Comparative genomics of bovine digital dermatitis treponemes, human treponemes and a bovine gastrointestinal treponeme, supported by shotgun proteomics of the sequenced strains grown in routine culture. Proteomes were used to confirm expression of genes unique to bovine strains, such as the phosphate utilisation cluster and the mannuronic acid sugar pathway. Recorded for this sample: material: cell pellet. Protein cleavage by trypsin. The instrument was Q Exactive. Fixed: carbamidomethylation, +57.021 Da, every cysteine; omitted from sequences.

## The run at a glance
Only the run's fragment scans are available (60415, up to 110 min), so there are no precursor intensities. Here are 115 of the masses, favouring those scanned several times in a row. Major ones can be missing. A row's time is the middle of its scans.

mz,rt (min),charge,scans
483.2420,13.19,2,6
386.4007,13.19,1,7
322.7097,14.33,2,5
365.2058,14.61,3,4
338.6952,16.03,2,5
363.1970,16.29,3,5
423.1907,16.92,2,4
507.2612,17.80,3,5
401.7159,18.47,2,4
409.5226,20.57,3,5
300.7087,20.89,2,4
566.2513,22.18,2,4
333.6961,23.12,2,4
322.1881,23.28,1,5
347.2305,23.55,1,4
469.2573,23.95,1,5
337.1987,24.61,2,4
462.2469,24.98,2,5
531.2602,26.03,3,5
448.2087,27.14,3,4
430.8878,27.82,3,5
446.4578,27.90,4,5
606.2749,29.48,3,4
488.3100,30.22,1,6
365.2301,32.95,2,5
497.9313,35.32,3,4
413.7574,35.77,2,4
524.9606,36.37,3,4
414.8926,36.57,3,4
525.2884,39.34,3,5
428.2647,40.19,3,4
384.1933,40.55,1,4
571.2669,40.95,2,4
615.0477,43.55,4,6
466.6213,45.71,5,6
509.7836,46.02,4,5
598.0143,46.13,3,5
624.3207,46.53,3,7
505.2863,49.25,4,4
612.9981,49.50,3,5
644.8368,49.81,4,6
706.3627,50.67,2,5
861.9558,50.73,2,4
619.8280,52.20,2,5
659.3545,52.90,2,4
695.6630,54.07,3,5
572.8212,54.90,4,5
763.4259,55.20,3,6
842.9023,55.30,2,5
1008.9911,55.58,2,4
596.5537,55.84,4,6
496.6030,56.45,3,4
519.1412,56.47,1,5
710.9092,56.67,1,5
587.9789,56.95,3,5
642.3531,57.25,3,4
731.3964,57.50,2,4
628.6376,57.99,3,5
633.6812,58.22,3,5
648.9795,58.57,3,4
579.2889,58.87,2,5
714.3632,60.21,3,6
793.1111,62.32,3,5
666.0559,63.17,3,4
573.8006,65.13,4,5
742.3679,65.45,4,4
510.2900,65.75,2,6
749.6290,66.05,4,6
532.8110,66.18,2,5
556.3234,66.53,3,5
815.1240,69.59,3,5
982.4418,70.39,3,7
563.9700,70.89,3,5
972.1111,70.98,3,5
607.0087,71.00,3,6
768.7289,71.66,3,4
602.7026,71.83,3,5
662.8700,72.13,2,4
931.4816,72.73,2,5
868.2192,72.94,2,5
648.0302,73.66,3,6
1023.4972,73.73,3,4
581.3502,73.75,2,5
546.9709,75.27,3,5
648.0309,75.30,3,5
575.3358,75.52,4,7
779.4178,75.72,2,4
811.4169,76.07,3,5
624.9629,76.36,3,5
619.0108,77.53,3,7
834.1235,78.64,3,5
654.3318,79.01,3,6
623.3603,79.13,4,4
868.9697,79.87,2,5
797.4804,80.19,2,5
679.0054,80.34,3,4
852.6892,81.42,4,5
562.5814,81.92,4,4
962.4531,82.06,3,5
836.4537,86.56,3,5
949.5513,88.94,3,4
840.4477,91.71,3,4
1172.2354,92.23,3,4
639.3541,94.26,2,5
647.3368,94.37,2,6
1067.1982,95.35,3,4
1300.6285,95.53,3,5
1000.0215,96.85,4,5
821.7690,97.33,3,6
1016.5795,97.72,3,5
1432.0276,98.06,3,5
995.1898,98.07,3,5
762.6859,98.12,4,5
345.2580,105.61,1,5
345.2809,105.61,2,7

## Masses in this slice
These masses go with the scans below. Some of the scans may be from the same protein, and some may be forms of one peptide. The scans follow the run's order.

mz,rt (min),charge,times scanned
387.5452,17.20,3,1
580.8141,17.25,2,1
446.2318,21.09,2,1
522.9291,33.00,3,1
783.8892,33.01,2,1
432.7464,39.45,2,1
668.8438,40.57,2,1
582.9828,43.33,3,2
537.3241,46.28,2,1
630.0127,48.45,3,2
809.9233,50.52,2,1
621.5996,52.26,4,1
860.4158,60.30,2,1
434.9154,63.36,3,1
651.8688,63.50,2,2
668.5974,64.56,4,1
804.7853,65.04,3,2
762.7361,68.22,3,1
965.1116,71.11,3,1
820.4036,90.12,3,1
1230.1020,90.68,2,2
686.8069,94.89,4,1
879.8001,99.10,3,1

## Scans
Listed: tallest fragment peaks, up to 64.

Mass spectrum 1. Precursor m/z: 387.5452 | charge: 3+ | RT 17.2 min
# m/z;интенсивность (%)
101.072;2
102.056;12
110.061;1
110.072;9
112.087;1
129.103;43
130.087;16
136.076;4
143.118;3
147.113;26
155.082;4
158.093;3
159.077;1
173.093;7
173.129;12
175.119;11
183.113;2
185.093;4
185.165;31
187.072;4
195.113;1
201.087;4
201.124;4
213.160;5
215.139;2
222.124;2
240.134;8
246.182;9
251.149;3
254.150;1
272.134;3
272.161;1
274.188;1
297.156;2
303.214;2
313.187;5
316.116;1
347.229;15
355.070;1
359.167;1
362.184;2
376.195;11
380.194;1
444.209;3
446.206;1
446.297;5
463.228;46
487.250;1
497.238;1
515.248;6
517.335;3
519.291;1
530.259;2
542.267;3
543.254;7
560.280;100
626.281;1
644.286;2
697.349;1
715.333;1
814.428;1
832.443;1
Fragment assignments: 147.11 [y1], 246.18 [y2], 347.23 [y3], 446.30 [y4], 517.34 [y5], 832.44 [y8], 201.09 [b2], 515.25 [b5], 644.29 [b6], 715.33 [b7], 129.10 [y1-H2O], 130.09 [y1-NH3], 215.14 [y4-NH3²⁺], 814.43 [y8-H2O], 185.09 [b4-NH3²⁺], 497.24 [b5-H2O], 626.28 [b6-H2O], 173.09 [a2], 487.25 [a5], 254.15 [int AVT-H2O], 272.16 [int AVT], 316.12 [int GEE], 444.21 [int EKGE], 102.06 [imm(E)]
Ranking:
#1 AEKGEEAVTVK (prob. 99%)
Protein: Elongation factor G (fusA, A0A0B7GUM4, Treponema phagedenis)

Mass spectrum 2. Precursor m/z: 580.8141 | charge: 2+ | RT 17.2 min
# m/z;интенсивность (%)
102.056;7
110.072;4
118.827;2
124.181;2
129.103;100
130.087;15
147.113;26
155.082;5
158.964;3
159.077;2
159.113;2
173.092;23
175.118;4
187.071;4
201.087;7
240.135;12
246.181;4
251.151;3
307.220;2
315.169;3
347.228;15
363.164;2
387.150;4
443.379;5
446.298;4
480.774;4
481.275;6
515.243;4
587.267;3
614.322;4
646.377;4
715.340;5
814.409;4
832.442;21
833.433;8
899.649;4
The same neutral mass as scan 1, in a different charge state and at about the same time. Shared peaks include scan 1's b2, b5, y1, y2, y3, y4 and y8.
Fragment assignments: 147.11 [y1], 246.18 [y2], 347.23 [y3], 446.30 [y4], 646.38 [y6], 832.44 [y8], 480.77 [y9²⁺], 201.09 [b2], 515.24 [b5], 129.10 [y1-H2O], 130.09 [y1-NH3], 173.09 [a2], 159.08 [int GE-CO], 187.07 [int GE], 315.17 [int EKG], 387.15 [int GEEA], 102.06 [imm(E)]
Ranking:
#1 AEKGEEAVTVK (prob. 99%)
Protein: Elongation factor G (fusA, A0A0B7GUM4, Treponema phagedenis)

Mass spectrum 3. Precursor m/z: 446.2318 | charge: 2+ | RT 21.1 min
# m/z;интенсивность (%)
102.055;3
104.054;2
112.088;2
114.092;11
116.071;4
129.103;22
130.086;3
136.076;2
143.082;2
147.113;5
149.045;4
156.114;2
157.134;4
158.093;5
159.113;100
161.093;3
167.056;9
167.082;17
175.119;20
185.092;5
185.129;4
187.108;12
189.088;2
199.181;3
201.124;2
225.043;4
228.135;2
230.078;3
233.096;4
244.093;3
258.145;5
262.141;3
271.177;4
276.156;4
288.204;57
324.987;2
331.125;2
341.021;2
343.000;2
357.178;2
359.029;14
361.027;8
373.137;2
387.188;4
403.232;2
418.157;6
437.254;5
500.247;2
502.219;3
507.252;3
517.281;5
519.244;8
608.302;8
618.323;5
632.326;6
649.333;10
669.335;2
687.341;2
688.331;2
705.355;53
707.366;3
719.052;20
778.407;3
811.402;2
Fragment assignments: 175.12 [y1], 288.20 [y2], 403.23 [y3], 618.32 [y5], 705.36 [y6], 187.11 [b2], 158.09 [y1-NH3], 271.18 [y2-NH3], 500.25 [y4-NH3], 687.34 [y6-H2O], 688.33 [y6-NH3], 357.18 [b4-H2O], 159.11 [a2], 161.09 [int ST-CO], 189.09 [int ST], 230.08 [int ND], 331.13 [int TND], 418.16 [int STND], 112.09 [imm(R-NH3)]
Ranking:
#1 SVSTNDIR (prob. 99%)
Protein: Elongation factor G (fusA, A0A0B7GUM4, Treponema phagedenis)

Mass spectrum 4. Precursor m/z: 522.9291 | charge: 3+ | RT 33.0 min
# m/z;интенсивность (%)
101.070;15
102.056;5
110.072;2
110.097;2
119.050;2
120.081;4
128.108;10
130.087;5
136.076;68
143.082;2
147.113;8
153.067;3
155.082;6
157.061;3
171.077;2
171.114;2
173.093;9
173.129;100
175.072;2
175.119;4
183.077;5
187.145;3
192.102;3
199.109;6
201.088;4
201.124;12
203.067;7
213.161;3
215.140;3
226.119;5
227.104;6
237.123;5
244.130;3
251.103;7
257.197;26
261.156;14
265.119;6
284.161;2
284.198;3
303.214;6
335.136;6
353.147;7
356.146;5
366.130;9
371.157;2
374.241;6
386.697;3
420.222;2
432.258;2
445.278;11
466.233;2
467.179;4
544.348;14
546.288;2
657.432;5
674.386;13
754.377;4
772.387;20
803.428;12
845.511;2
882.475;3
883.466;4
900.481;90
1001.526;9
Fragment assignments: 147.11 [y1], 303.21 [y2], 432.26 [y3], 674.39 [y5], 803.43 [y6], 900.48 [y7], 1001.53 [y8], 201.12 [b2], 130.09 [y1-NH3], 882.48 [y7-H2O], 173.13 [a2], 171.11 [int TP-CO], 175.07 [int SD-CO], 199.11 [int TP], 203.07 [int SD], 227.10 [int PE], 237.12 [int YT-CO], 265.12 [int YT], 356.15 [int PEE], 366.13 [int SDY], 467.18 [int SDYT], 754.38 [int PEEIER], 102.06 [imm(E)], 136.08 [imm(Y)]
Ranking:
#1 TVSDYTPEEIERK (prob. 99%)
Protein: Elongation factor G (fusA, A0A0B7GUM4, Treponema phagedenis)
Probable co-eluting peptide: EASTIVAINK (2+, m/z 523.30): 201.09 [b2], 261.16 [y2], 374.24 [y3], 445.28 [y4], 544.35 [y5], 657.43 [y6], 845.51 [y8]

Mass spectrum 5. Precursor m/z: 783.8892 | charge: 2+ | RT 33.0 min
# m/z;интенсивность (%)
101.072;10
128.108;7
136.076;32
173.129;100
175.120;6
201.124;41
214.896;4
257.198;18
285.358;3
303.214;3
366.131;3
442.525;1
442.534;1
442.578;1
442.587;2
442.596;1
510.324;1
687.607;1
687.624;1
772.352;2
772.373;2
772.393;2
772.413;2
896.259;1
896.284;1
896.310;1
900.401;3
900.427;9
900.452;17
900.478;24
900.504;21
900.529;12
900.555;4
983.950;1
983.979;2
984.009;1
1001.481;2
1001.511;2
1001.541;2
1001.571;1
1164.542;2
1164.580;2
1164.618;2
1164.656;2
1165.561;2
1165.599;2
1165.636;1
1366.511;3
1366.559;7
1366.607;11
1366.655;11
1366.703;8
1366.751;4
Same neutral mass as scan 4, in a different charge state and at about the same time. The peaks in common include scan 4's b2, y2, y7 and y8.
Fragment assignments: 303.21 [y2], 900.48 [y7], 1001.51 [y8], 1164.58 [y9], 1366.66 [y11], 201.12 [b2], 173.13 [a2], 366.13 [int SDY], 136.08 [imm(Y)]
Ranking:
#1 TVSDYTPEEIERK (prob. 90%)
Protein: Elongation factor G (fusA, A0A0B7GUM4, Treponema phagedenis)

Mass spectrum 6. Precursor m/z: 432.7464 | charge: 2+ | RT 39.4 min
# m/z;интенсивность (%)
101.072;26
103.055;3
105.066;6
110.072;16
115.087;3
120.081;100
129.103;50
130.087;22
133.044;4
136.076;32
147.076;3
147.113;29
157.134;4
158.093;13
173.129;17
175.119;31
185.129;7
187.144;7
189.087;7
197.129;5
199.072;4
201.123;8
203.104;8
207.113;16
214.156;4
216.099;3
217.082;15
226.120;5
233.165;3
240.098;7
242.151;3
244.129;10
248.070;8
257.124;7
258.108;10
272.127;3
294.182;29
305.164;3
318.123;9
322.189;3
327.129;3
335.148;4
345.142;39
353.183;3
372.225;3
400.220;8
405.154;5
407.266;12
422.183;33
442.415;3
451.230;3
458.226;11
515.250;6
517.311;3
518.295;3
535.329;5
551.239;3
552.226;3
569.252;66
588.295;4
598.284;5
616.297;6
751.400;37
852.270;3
Fragment assignments: 147.11 [y1], 294.18 [y2], 407.27 [y3], 535.33 [y4], 751.40 [y6], 201.12 [b2], 458.23 [b4], 129.10 [y1-H2O], 130.09 [y1-NH3], 517.31 [y4-H2O], 518.30 [y4-NH3], 173.13 [a2], 327.13 [int SEQ-H2O], 345.14 [int SEQ], 101.07 [imm(Q)], 120.08 [imm(F)]
Ranking:
#1 LSEQLFK (prob. 99%)
Protein: Elongation factor G (fusA, A0A0B7GUM4, Treponema phagedenis)
Probable co-eluting peptide: KDGVDTIFSCR (3+, m/z 433.21): 175.12 [y1], 244.13 [b2], 335.15 [y2], 400.22 [b4], 422.18 [y3], 515.25 [b5], 569.25 [y4], 616.30 [b6]

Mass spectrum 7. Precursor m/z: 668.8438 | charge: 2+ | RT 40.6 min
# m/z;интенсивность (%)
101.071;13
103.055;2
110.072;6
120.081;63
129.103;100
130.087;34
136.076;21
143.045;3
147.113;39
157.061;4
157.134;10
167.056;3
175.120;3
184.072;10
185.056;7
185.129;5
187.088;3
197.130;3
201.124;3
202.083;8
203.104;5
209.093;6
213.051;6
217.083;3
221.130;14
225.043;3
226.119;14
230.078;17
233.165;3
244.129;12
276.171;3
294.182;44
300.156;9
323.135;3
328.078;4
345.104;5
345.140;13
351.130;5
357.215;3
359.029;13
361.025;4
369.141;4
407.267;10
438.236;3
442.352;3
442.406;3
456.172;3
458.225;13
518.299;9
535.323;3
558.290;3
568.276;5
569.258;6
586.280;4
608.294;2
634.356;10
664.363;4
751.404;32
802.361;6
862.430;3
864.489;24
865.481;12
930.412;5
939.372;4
Against scan 6, this peptide measures about 472.19 Da heavier. Shared peaks include scan 6's y1, y2, y3, y4 and y6. Shifted by that mass: scan 6's b4 to 930.41 (b8 here).
Fragment assignments: 147.11 [y1], 294.18 [y2], 407.27 [y3], 535.32 [y4], 664.36 [y5], 751.40 [y6], 864.49 [y7], 230.08 [b2], 345.10 [b3], 586.28 [b5], 802.36 [b7], 930.41 [b8], 129.10 [y1-H2O], 130.09 [y1-NH3], 276.17 [y2-H2O], 518.30 [y4-NH3], 213.05 [b2-NH3], 328.08 [b3-NH3], 456.17 [b4-NH3], 568.28 [b5-H2O], 569.26 [b5-NH3], 202.08 [a2], 558.29 [a5], 201.12 [int LS], 217.08 [int SE], 244.13 [int DK], 345.14 [int SEQ], 357.22 [int DKL], 458.23 [int LSEQ], 101.07 [imm(Q)], 120.08 [imm(F)]
Ranking:
#1 NDDKLSEQLFK (prob. 99%)
Protein: Elongation factor G (fusA, A0A0B7GUM4, Treponema phagedenis)

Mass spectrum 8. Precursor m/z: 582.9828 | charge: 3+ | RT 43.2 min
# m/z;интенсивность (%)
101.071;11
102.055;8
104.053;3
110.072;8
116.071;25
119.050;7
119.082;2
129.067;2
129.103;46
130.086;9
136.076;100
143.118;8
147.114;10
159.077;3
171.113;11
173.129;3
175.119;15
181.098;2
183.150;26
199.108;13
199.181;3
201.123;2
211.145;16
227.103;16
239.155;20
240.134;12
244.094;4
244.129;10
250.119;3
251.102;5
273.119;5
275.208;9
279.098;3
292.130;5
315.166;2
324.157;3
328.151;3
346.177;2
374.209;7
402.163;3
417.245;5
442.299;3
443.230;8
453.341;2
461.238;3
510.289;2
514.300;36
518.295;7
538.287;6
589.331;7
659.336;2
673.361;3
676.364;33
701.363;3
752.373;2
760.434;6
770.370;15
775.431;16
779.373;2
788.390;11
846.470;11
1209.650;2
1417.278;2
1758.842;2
Fragment assignments: 147.11 [y1], 275.21 [y2], 518.30 [y4], 589.33 [y5], 676.36 [y6], 775.43 [y7], 846.47 [y8], 1209.65 [y11], 199.11 [b2], 328.15 [b3], 538.29 [b5], 788.39 [b7], 129.10 [y1-H2O], 130.09 [y1-NH3], 659.34 [y6-NH3], 181.10 [b2-H2O], 770.37 [b7-H2O], 171.11 [a2], 510.29 [a5], 159.08 [int SA], 173.13 [int SI-CO], 183.15 [int PI-CO], 201.12 [int SI], 211.15 [int PI], 227.10 [int PE], 244.09 [int NE], 251.10 [int YS], 273.12 [int SAN], 324.16 [int PEP], 374.21 [int PIY], 402.16 [int SANE], 461.24 [int PIYS], 102.06 [imm(E)], 136.08 [imm(Y)]
Ranking:
#1 TPEPIYSIAVSANEKK (prob. 99%)
Protein: Elongation factor G (fusA, A0A0B7GUM4, Treponema phagedenis)

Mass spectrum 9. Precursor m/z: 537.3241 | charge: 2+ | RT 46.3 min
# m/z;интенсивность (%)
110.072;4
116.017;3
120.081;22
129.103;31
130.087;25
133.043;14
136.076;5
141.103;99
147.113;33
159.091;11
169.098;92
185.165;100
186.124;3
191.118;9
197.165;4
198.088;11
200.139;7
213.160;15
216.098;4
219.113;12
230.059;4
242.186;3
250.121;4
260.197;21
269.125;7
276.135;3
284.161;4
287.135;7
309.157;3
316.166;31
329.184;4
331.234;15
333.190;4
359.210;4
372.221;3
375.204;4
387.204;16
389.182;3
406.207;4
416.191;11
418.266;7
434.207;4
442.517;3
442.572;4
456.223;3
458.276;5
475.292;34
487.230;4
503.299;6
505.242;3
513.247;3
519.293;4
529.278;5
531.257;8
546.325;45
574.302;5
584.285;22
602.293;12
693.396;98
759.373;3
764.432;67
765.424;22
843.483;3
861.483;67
Fragment assignments: 147.11 [y1], 260.20 [y2], 331.23 [y3], 418.27 [y4], 475.29 [y5], 546.33 [y6], 693.40 [y7], 764.43 [y8], 861.48 [y9], 213.16 [b2], 129.10 [y1-H2O], 130.09 [y1-NH3], 242.19 [y2-H2O], 185.17 [a2], 141.10 [int PA-CO], 169.10 [int PA], 191.12 [int AF-CO], 198.09 [int AGS-H2O], 216.10 [int AGS], 219.11 [int AF], 276.14 [int FAG], 287.14 [int AGSA], 316.17 [int PAF], 329.18 [int GSAL], 387.20 [int PAFA], 531.26 [int PAFAGS], 120.08 [imm(F)]
Ranking:
#1 IVPAFAGSALK (prob. 99%)
Protein: Elongation factor G (fusA, A0A0B7GUM4, Treponema phagedenis)

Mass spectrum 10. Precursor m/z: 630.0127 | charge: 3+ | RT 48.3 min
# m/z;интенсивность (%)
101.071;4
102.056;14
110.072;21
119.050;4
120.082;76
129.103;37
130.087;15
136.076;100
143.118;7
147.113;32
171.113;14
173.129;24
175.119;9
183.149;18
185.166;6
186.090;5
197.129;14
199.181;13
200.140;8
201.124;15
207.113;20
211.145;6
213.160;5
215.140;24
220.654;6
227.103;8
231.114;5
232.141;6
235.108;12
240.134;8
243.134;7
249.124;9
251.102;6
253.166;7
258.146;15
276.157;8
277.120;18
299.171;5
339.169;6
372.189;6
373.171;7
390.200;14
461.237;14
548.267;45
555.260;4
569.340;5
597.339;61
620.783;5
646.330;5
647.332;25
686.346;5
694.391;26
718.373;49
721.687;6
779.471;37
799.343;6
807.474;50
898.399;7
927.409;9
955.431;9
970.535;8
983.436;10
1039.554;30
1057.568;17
Fragment assignments: 147.11 [y1], 276.16 [y2], 390.20 [y3], 461.24 [y4], 548.27 [y5], 647.33 [y6], 718.37 [y7], 597.34 [b5], 299.17 [b5²⁺], 694.39 [b6], 807.47 [b7], 970.54 [b8], 1057.57 [b9], 129.10 [y1-H2O], 130.09 [y1-NH3], 258.15 [y2-H2O], 372.19 [y3-H2O], 373.17 [y3-NH3], 253.17 [b2-NH3], 1039.55 [b9-H2O], 569.34 [a5], 143.12 [int AV-CO], 171.11 [int AV], 173.13 [int SI-CO], 183.15 [int PI-CO], 186.09 [int AN], 201.12 [int SI], 211.15 [int PI], 227.10 [int PE], 251.10 [int YS], 102.06 [imm(E)], 136.08 [imm(Y)]
Ranking:
#1 LRTPEPIYSIAVSANEK (prob. 99%)
Protein: Elongation factor G (fusA, A0A0B7GUM4, Treponema phagedenis)

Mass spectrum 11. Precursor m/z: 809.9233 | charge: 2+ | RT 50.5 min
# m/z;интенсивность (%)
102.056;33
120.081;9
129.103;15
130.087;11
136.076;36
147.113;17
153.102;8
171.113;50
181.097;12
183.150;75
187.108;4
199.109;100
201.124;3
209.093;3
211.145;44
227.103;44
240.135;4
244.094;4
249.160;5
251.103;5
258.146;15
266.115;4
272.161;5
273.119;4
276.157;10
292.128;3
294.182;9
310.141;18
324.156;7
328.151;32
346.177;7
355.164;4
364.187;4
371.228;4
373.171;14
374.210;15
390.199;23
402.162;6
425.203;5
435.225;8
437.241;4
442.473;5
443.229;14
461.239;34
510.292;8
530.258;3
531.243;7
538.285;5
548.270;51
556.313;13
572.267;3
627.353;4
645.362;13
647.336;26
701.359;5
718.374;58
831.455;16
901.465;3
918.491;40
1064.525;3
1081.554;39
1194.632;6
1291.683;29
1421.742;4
Compared with scan 8, the neutral mass is about 128.09 Da lighter. Shared peaks include scan 8's b2, b3, b5 and y1. Moved by the same mass: scan 8's y4 to 390.20 (y3 here), y5 to 461.24 (y4 here), y6 to 548.27 (y5 here), y7 to 647.34 (y6 here), y8 to 718.37 (y7 here).
Fragment assignments: 147.11 [y1], 276.16 [y2], 390.20 [y3], 461.24 [y4], 548.27 [y5], 647.34 [y6], 718.37 [y7], 831.46 [y8], 918.49 [y9], 1081.55 [y10], 1194.63 [y11], 1291.68 [y12], 199.11 [b2], 328.15 [b3], 425.20 [b4], 538.29 [b5], 701.36 [b6], 901.47 [b8], 129.10 [y1-H2O], 130.09 [y1-NH3], 258.15 [y2-H2O], 373.17 [y3-NH3], 443.23 [y4-H2O], 530.26 [y5-H2O], 531.24 [y5-NH3], 1064.53 [y10-NH3], 181.10 [b2-H2O], 310.14 [b3-H2O], 171.11 [a2], 510.29 [a5], 183.15 [int PI-CO], 187.11 [int VS], 201.12 [int SI], 209.09 [int PE-H2O], 211.15 [int PI], 227.10 [int PE], 244.09 [int NE], 251.10 [int YS], 272.16 [int SIA], 273.12 [int SAN], 324.16 [int PEP], 346.18 [int IYS-H2O], 364.19 [int IYS], 371.23 [int SIAV], 374.21 [int PIY], 402.16 [int SANE], 435.23 [int YSIA], 437.24 [int PEPI], 645.36 [int PIYSIA], 102.06 [imm(E)], 136.08 [imm(Y)]
Ranking:
#1 TPEPIYSIAVSANEK (prob. 99%)
Protein: Elongation factor G (fusA, A0A0B7GUM4, Treponema phagedenis)

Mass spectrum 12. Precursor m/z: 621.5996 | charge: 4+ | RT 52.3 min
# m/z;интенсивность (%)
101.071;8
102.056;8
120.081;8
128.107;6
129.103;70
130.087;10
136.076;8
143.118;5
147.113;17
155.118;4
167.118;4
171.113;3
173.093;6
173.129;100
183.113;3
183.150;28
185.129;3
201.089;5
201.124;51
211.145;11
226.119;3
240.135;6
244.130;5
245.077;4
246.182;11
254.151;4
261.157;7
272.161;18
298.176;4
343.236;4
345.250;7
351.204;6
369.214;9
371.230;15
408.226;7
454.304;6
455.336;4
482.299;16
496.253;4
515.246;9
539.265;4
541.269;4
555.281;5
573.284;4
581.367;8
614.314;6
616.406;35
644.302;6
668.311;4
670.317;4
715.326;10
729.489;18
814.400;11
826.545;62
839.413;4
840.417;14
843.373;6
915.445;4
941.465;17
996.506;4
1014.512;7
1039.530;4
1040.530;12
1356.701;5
Compared with scan 1, the neutral mass is about 1322.76 Da heavier. Recurring here: scan 1's b2, b5, b7, y1 and y2.
Fragment assignments: 147.11 [y1], 246.18 [y2], 345.25 [y3], 173.13 [y3²⁺], 616.41 [y6], 729.49 [y7], 826.55 [y8], 201.09 [b2], 515.25 [b5], 715.33 [b7], 814.40 [b8], 915.45 [b9], 1014.51 [b10], 1356.70 [b13], 129.10 [y1-H2O], 130.09 [y1-NH3], 996.51 [b10-H2O], 173.09 [a2], 143.12 [int AV-CO], 171.11 [int AV], 183.11 [int VT-H2O], 183.15 [int PL-CO], 185.13 [int AL], 201.12 [int VT], 211.15 [int PL], 245.08 [int DE], 254.15 [int AVT-H2O], 272.16 [int AVT], 298.18 [int PLS], 369.21 [int APLS], 371.23 [int AVTV], 482.30 [int PLSAL], 581.37 [int PLSALV], 102.06 [imm(E)]
Ranking:
#1 AEKGEEAVTVKVDETAPLSALVVK (prob. 99%)
Protein: Elongation factor G (fusA, A0A0B7GUM4, Treponema phagedenis)

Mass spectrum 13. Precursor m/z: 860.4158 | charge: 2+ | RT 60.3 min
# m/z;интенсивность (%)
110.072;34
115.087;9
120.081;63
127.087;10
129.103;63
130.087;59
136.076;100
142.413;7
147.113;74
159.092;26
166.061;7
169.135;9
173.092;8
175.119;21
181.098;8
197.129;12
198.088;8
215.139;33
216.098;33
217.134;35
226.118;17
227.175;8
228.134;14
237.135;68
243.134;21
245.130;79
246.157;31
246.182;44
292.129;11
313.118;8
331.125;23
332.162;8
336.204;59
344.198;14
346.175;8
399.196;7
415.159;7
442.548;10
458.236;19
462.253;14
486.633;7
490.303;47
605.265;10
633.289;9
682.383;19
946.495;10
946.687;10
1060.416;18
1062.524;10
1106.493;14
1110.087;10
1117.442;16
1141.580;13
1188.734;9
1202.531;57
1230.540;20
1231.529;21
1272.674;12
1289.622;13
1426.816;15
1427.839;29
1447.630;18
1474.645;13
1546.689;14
Fragment assignments: 147.11 [y1], 246.18 [y2], 490.30 [y4], 1141.58 [y11], 216.10 [b2], 331.13 [b3], 1060.42 [b10], 1117.44 [b11], 1474.65 [b14], 129.10 [y1-H2O], 130.09 [y1-NH3], 198.09 [b2-H2O], 313.12 [b3-H2O], 344.20 [int PFV], 120.08 [imm(F)]
Ranking:
#1 TNDTFTATADGLPFVK plus a sodium ion in place of a proton (+21.982 Da), site not determined (prob. 90%)
Protein: Elongation factor G (fusA, A0A0B7GUM4, Treponema phagedenis)

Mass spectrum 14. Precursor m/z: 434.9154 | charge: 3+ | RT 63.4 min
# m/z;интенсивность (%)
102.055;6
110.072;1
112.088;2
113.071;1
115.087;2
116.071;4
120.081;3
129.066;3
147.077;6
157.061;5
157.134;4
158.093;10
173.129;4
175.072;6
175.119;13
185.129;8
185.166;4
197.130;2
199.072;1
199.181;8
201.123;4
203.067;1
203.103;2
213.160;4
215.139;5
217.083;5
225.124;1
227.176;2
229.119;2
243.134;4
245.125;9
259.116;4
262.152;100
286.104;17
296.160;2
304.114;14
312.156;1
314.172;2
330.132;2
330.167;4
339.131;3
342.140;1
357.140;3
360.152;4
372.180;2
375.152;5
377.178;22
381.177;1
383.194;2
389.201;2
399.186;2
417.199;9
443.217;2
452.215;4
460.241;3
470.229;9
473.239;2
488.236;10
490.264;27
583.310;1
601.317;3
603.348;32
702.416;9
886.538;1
Fragment assignments: 175.12 [y1], 262.15 [y2], 377.18 [y3], 490.26 [y4], 603.35 [y5], 702.42 [y6], 886.54 [y8], 175.07 [b2], 304.11 [b3], 417.20 [b4], 488.24 [b5], 601.32 [b6], 158.09 [y1-NH3], 245.13 [y2-NH3], 360.15 [y3-NH3], 473.24 [y4-NH3], 157.06 [b2-H2O], 286.10 [b3-H2O], 399.19 [b4-H2O], 470.23 [b5-H2O], 583.31 [b6-H2O], 147.08 [a2], 389.20 [a4], 460.24 [a5], 157.13 [int IA-CO], 185.13 [int IA], 185.17 [int LV-CO], 199.07 [int SE-H2O], 199.18 [int LL-CO], 201.12 [int LD-CO], 203.07 [int DS], 213.16 [int LV], 215.14 [int EI-CO], 217.08 [int SE], 225.12 [int EI-H2O], 227.18 [int LL], 229.12 [int LD], 243.13 [int EI], 296.16 [int EIA-H2O], 312.16 [int SEI-H2O], 314.17 [int EIA], 330.17 [int SEI], 102.06 [imm(E)], 112.09 [imm(R-NH3)]
Ranking:
#1 SSEIALVLLDSR (prob. 99%)
Protein: Elongation factor G (fusA, A0A0B7GUM4, Treponema phagedenis)

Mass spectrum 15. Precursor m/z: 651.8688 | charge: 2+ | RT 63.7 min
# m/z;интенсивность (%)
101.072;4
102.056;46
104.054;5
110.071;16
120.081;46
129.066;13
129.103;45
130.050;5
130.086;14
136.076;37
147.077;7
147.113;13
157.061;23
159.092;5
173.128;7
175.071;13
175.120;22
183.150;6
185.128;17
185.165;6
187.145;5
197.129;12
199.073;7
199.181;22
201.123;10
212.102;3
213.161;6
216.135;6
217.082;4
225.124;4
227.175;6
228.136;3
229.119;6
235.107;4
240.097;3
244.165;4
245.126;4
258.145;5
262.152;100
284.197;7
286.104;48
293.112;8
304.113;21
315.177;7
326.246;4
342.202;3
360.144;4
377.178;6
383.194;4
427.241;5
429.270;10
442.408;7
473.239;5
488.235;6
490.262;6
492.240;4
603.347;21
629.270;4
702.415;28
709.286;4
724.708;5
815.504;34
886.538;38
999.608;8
The same neutral mass as scan 14, at another charge and at about the same time. Shared peaks include that scan's b5, y1, y2, y3, y4, y5, y6 and y8.
Fragment assignments: 175.12 [y1], 262.15 [y2], 377.18 [y3], 490.26 [y4], 603.35 [y5], 702.42 [y6], 815.50 [y7], 886.54 [y8], 175.07 [b2], 304.11 [b3], 488.24 [b5], 245.13 [y2-NH3], 473.24 [y4-NH3], 157.06 [b2-H2O], 286.10 [b3-H2O], 147.08 [a2], 185.13 [int IA], 185.17 [int LV-CO], 199.07 [int SE-H2O], 199.18 [int LL-CO], 201.12 [int LD-CO], 213.16 [int LV], 217.08 [int SE], 227.18 [int LL], 229.12 [int LD], 284.20 [int ALV], 326.25 [int LVL], 342.20 [int LLD], 102.06 [imm(E)]
Ranking:
#1 SSEIALVLLDSR (prob. 99%)
Protein: Elongation factor G (fusA, A0A0B7GUM4, Treponema phagedenis)

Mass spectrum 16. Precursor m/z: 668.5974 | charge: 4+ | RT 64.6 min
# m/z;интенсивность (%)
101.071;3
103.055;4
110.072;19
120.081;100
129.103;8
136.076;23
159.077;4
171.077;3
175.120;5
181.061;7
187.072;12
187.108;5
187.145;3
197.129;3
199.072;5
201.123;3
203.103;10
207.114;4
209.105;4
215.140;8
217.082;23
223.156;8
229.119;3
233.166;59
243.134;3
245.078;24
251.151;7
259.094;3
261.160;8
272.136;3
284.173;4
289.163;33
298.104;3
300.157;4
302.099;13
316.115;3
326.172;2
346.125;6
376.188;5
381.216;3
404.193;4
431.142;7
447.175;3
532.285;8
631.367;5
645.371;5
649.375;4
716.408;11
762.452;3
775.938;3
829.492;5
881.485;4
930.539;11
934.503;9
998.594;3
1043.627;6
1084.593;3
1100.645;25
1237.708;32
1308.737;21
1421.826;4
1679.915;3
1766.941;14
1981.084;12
Fragment assignments: 175.12 [y1], 289.16 [y2], 404.19 [y3], 532.29 [y4], 645.37 [y5], 716.41 [y6], 829.49 [y7], 930.54 [y8], 1043.63 [y9], 1100.65 [y10], 1237.71 [y11], 1308.74 [y12], 1421.83 [y13], 775.94 [y14²⁺], 1679.92 [y15], 1766.94 [y16], 934.50 [y17²⁺], 1981.08 [y18], 261.16 [b2], 376.19 [b3], 272.14 [y2-NH3], 233.17 [a2], 159.08 [int EG-CO], 187.07 [int EG], 187.15 [int LT-CO], 197.13 [int LT-H2O], 199.07 [int SE-H2O], 201.12 [int ID-CO], 209.11 [int AH], 215.14 [int LT], 217.08 [int SE], 229.12 [int ID], 243.13 [int EL], 245.08 [int DE], 259.09 [int EE], 298.10 [int EGE-H2O], 300.16 [int GEL], 302.10 [int DEG], 316.12 [int EGE], 346.13 [int SEE], 431.14 [int DEGE], 447.18 [int TSEE], 110.07 [imm(H)], 120.08 [imm(F)]
Ranking:
#1 FIDEGELTSEEIAHGLTLAIKDNR (prob. 99%)
Protein: Elongation factor G (fusA, A0A0B7GUM4, Treponema phagedenis)

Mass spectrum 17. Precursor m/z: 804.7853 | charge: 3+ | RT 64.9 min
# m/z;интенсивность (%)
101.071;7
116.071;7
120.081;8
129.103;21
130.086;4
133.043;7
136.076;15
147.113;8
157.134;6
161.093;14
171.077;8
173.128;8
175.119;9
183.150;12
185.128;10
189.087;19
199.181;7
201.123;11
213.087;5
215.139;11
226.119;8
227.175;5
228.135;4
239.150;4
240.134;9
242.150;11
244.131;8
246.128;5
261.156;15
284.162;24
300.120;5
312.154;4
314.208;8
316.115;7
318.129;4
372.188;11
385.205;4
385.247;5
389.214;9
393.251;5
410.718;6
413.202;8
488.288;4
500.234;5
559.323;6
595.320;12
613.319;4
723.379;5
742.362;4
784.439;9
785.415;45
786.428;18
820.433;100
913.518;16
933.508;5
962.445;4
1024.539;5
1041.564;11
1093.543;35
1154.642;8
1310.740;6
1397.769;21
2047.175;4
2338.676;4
Fragment assignments: 147.11 [y1], 261.16 [y3], 389.21 [y4], 488.29 [y5], 559.32 [y6], 785.42 [y8], 913.52 [y9], 1041.56 [y10], 1154.64 [y11], 1310.74 [y13], 1397.77 [y14], 784.44 [y16²⁺], 189.09 [b2], 129.10 [y1-H2O], 130.09 [y1-NH3], 244.13 [y3-NH3], 372.19 [y4-NH3], 1024.54 [y10-NH3], 171.08 [b2-H2O], 284.16 [b3-H2O], 385.21 [b4-H2O], 161.09 [a2], 300.12 [int TES-H2O], 314.21 [int SLL], 318.13 [int TES], 385.25 [int SLLA], 101.07 [imm(Q)]
Ranking:
#1 TSLTESLLAVSGVIQKPEAVQGGK (prob. 99%)
Protein: Elongation factor G (fusA, A0A0B7GUM4, Treponema phagedenis)

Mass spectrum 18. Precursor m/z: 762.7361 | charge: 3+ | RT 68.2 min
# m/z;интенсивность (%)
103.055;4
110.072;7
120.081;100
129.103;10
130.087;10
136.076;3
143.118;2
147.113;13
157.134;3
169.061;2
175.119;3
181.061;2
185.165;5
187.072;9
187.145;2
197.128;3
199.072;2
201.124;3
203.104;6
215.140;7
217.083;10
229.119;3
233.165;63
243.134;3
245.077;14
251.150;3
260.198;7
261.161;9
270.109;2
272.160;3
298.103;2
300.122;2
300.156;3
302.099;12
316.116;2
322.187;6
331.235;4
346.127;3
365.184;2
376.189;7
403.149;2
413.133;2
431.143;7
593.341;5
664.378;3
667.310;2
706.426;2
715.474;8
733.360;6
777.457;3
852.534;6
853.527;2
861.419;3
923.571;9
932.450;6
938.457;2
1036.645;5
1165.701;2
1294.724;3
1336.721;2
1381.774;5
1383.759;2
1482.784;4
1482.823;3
Relative to scan 16, the neutral mass is about 385.17 Da lighter. The peaks in common include that scan's b2 and b3. Moved by the same mass: that scan's y4 to 147.11 (y1 here), y5 to 260.20 (y2 here), y6 to 331.24 (y3 here), y10 to 715.47 (y7 here), y11 to 852.53 (y8 here).
Fragment assignments: 147.11 [y1], 260.20 [y2], 331.24 [y3], 715.47 [y7], 852.53 [y8], 923.57 [y9], 1165.70 [y11], 1381.77 [y13], 1482.82 [y14], 261.16 [b2], 376.19 [b3], 129.10 [y1-H2O], 130.09 [y1-NH3], 233.17 [a2], 169.06 [int EG-H2O], 187.07 [int EG], 187.15 [int LT-CO], 197.13 [int LT-H2O], 199.07 [int SE-H2O], 201.12 [int ID-CO], 215.14 [int LT], 217.08 [int SE], 229.12 [int ID], 243.13 [int EL], 245.08 [int DE], 272.16 [int GLT], 298.10 [int EGE-H2O], 300.16 [int GEL], 302.10 [int DEG], 316.12 [int EGE], 322.19 [int IAH], 346.13 [int SEE], 431.14 [int DEGE], 110.07 [imm(H)], 120.08 [imm(F)]
Ranking:
#1 FIDEGELTSEEIAHGLTLAIK (prob. 99%)
Protein: Elongation factor G (fusA, A0A0B7GUM4, Treponema phagedenis)

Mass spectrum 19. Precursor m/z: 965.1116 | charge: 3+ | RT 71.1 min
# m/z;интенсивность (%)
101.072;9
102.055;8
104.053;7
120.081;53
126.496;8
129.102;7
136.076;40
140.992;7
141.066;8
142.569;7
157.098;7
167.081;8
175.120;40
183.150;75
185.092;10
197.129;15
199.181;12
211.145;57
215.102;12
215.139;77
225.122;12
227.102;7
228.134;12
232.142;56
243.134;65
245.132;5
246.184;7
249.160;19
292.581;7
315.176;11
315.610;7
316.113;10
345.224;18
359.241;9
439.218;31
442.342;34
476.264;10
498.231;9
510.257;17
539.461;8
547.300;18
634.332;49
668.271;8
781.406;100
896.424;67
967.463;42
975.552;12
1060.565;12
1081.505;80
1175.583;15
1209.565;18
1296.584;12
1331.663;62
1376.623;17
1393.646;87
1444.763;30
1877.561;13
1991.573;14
Fragment assignments: 175.12 [y1], 232.14 [y2], 345.22 [y3], 476.26 [y4], 547.30 [y5], 634.33 [y6], 781.41 [y7], 896.42 [y8], 967.46 [y9], 1081.51 [y10], 1209.57 [y11], 1296.58 [y12], 1393.65 [y13], 243.13 [b2], 1376.62 [y13-NH3], 225.12 [b2-H2O], 439.22 [b4-H2O], 510.26 [b5-H2O], 102.06 [a1], 215.14 [a2], 157.10 [int PS-CO], 167.08 [int PS-H2O], 185.09 [int PS], 215.10 [int VD], 228.13 [int NL], 245.13 [int ML], 316.11 [int ADE], 498.23 [int PSQNA], 101.07 [imm(Q)], 104.05 [imm(M)], 120.08 [imm(F)]
Ranking:
#1 ELVDAMNLAADENNPSQNADFSAMLGR (prob. 99%)
Protein: Flagellar biosynthetic protein FliO (FUT82_15840, A0A0B7H2Y1, Treponema phagedenis)

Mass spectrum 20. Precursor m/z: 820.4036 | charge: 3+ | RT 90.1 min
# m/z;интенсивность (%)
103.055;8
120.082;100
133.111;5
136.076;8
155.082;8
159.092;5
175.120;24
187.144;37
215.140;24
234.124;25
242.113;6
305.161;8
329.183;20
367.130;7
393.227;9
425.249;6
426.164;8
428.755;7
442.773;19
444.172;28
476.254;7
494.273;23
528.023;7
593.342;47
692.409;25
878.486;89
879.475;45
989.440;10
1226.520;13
Fragment assignments: 175.12 [y1], 393.23 [y3], 494.27 [y4], 593.34 [y5], 692.41 [y6], 215.14 [b2], 329.18 [b3], 476.25 [b4], 305.16 [y2-NH3], 187.14 [a2], 155.08 [int PG], 242.11 [int PGS], 444.17 [int PGSSD], 120.08 [imm(F)], 159.09 [imm(W)]
Ranking:
#1 TINFWDTPGSSDFIGEVVTAFR (prob. 90%)
Protein: Elongation factor G (fusA, A0A0B7GUM4, Treponema phagedenis)

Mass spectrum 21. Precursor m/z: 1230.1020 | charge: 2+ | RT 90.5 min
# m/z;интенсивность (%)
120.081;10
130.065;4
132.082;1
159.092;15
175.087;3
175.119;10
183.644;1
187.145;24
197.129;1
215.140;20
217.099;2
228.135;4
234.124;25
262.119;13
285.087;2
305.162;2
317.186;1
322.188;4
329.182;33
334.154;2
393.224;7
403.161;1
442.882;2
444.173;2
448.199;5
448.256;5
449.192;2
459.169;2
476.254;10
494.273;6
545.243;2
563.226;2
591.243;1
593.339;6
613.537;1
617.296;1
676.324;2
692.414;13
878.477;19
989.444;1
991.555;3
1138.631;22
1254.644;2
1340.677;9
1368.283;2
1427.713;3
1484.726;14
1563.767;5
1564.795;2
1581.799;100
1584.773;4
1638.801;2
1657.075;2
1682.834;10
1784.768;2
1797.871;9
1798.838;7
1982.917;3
Same neutral mass as scan 20, in a different charge state and at about the same time. Shared peaks include scan 20's b2, b3, b4, y1, y3, y4, y5 and y6.
Fragment assignments: 175.12 [y1], 322.19 [y2], 393.22 [y3], 494.27 [y4], 593.34 [y5], 692.41 [y6], 878.48 [y8], 991.56 [y9], 1138.63 [y10], 1340.68 [y12], 1427.71 [y13], 1484.73 [y14], 1581.80 [y15], 1682.83 [y16], 1797.87 [y17], 215.14 [b2], 329.18 [b3], 476.25 [b4], 305.16 [y2-NH3], 1563.77 [y15-H2O], 1564.80 [y15-NH3], 197.13 [b2-H2O], 187.15 [a2], 448.26 [a4], 228.14 [int IN], 234.12 [int NF-CO], 262.12 [int NF], 334.15 [int FW], 403.16 [int WDT], 444.17 [int PGSSD], 448.20 [int NFW], 563.23 [int NFWD], 591.24 [int PGSSDF], 120.08 [imm(F)], 159.09 [imm(W)]
Ranking:
#1 TINFWDTPGSSDFIGEVVTAFR (prob. 99%)
Protein: Elongation factor G (fusA, A0A0B7GUM4, Treponema phagedenis)

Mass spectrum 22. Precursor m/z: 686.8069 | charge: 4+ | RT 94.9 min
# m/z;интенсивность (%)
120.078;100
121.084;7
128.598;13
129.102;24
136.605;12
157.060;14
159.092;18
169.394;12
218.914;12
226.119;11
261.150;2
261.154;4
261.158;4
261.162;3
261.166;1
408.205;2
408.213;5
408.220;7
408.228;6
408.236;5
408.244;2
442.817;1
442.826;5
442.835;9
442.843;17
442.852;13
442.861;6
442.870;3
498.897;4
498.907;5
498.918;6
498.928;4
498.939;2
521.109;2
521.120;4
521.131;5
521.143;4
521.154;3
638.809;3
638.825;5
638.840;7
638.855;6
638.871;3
Fragment assignments: none
Ranking: unidentified

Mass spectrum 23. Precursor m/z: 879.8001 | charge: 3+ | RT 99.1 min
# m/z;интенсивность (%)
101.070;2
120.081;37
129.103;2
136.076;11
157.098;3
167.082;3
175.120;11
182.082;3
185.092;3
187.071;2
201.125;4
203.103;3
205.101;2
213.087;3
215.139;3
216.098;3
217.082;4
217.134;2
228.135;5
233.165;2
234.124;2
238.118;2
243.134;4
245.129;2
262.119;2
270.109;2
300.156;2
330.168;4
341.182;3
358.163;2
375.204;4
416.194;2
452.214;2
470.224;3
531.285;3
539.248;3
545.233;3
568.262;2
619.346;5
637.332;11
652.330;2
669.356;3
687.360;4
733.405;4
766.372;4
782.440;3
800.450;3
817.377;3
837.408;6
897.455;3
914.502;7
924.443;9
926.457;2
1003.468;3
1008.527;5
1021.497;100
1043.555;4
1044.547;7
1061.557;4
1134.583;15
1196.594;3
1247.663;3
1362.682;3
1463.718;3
Fragment assignments: 175.12 [y1], 637.33 [y5], 766.37 [y6], 837.41 [y7], 924.44 [y8], 1021.50 [y9], 1134.58 [y10], 1247.66 [y11], 1362.68 [y12], 1463.72 [y13], 216.10 [b2], 687.36 [b7], 800.45 [b8], 914.50 [b9], 1061.56 [b10], 1003.47 [y9-H2O], 470.22 [b5-NH3], 669.36 [b7-H2O], 782.44 [b8-H2O], 897.46 [b9-NH3], 1043.56 [b10-H2O], 1044.55 [b10-NH3], 101.07 [a1], 245.13 [a3], 157.10 [int PS-CO], 167.08 [int PS-H2O], 185.09 [int PS], 187.07 [int EG], 201.13 [int SL], 215.14 [int LT], 217.08 [int TD], 228.14 [int LN], 234.12 [int NF-CO], 243.13 [int LE], 262.12 [int NF], 330.17 [int ITD], 375.20 [int LNF], 120.08 [imm(F)], 136.08 [imm(Y)]
Ranking:
#1 QSGLTSLLNFITDILPSAEGYLER (prob. 99%)
Protein: Elongation factor G (fusA, A0A0B7GUM4, Treponema phagedenis)

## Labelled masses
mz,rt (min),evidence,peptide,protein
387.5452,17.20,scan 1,AEKGEEAVTVK,fusA
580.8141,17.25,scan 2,AEKGEEAVTVK,fusA
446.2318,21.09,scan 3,SVSTNDIR,fusA
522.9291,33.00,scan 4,TVSDYTPEEIERK,fusA
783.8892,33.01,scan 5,TVSDYTPEEIERK,fusA
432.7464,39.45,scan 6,LSEQLFK,fusA
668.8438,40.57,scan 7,NDDKLSEQLFK,fusA
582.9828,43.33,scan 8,TPEPIYSIAVSANEKK,fusA
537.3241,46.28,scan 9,IVPAFAGSALK,fusA
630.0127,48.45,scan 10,LRTPEPIYSIAVSANEK,fusA
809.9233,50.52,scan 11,TPEPIYSIAVSANEK,fusA
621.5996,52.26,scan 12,AEKGEEAVTVKVDETAPLSALVVK,fusA
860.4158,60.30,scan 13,"TNDTFTATADGLPFVK plus a sodium ion in place of a proton (+21.982 Da), site not determined",fusA
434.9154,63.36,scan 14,SSEIALVLLDSR,fusA
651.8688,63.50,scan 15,SSEIALVLLDSR,fusA
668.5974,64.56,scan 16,FIDEGELTSEEIAHGLTLAIKDNR,fusA
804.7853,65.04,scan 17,TSLTESLLAVSGVIQKPEAVQGGK,fusA
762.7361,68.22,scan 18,FIDEGELTSEEIAHGLTLAIK,fusA
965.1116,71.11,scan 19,ELVDAMNLAADENNPSQNADFSAMLGR,Flagellar biosynthetic protein FliO (A0A0B7H2Y1)
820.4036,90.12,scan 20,TINFWDTPGSSDFIGEVVTAFR,fusA
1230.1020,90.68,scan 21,TINFWDTPGSSDFIGEVVTAFR,fusA
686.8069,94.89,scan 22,unassigned,-
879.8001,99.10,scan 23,QSGLTSLLNFITDILPSAEGYLER,fusA

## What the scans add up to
- Scans 1, 2, 3, 4, 5, 6, 7, 8, 9, 10, 11, 12, 13, 14, 15, 16, 17, 18, 20, 21 and 23: 17 peptides of Elongation factor G (fusA, A0A0B7GUM4, Treponema phagedenis). These scans cover residues 2-9, 22-58, 74-107, 225-307 and 377-421 of its 693 residues.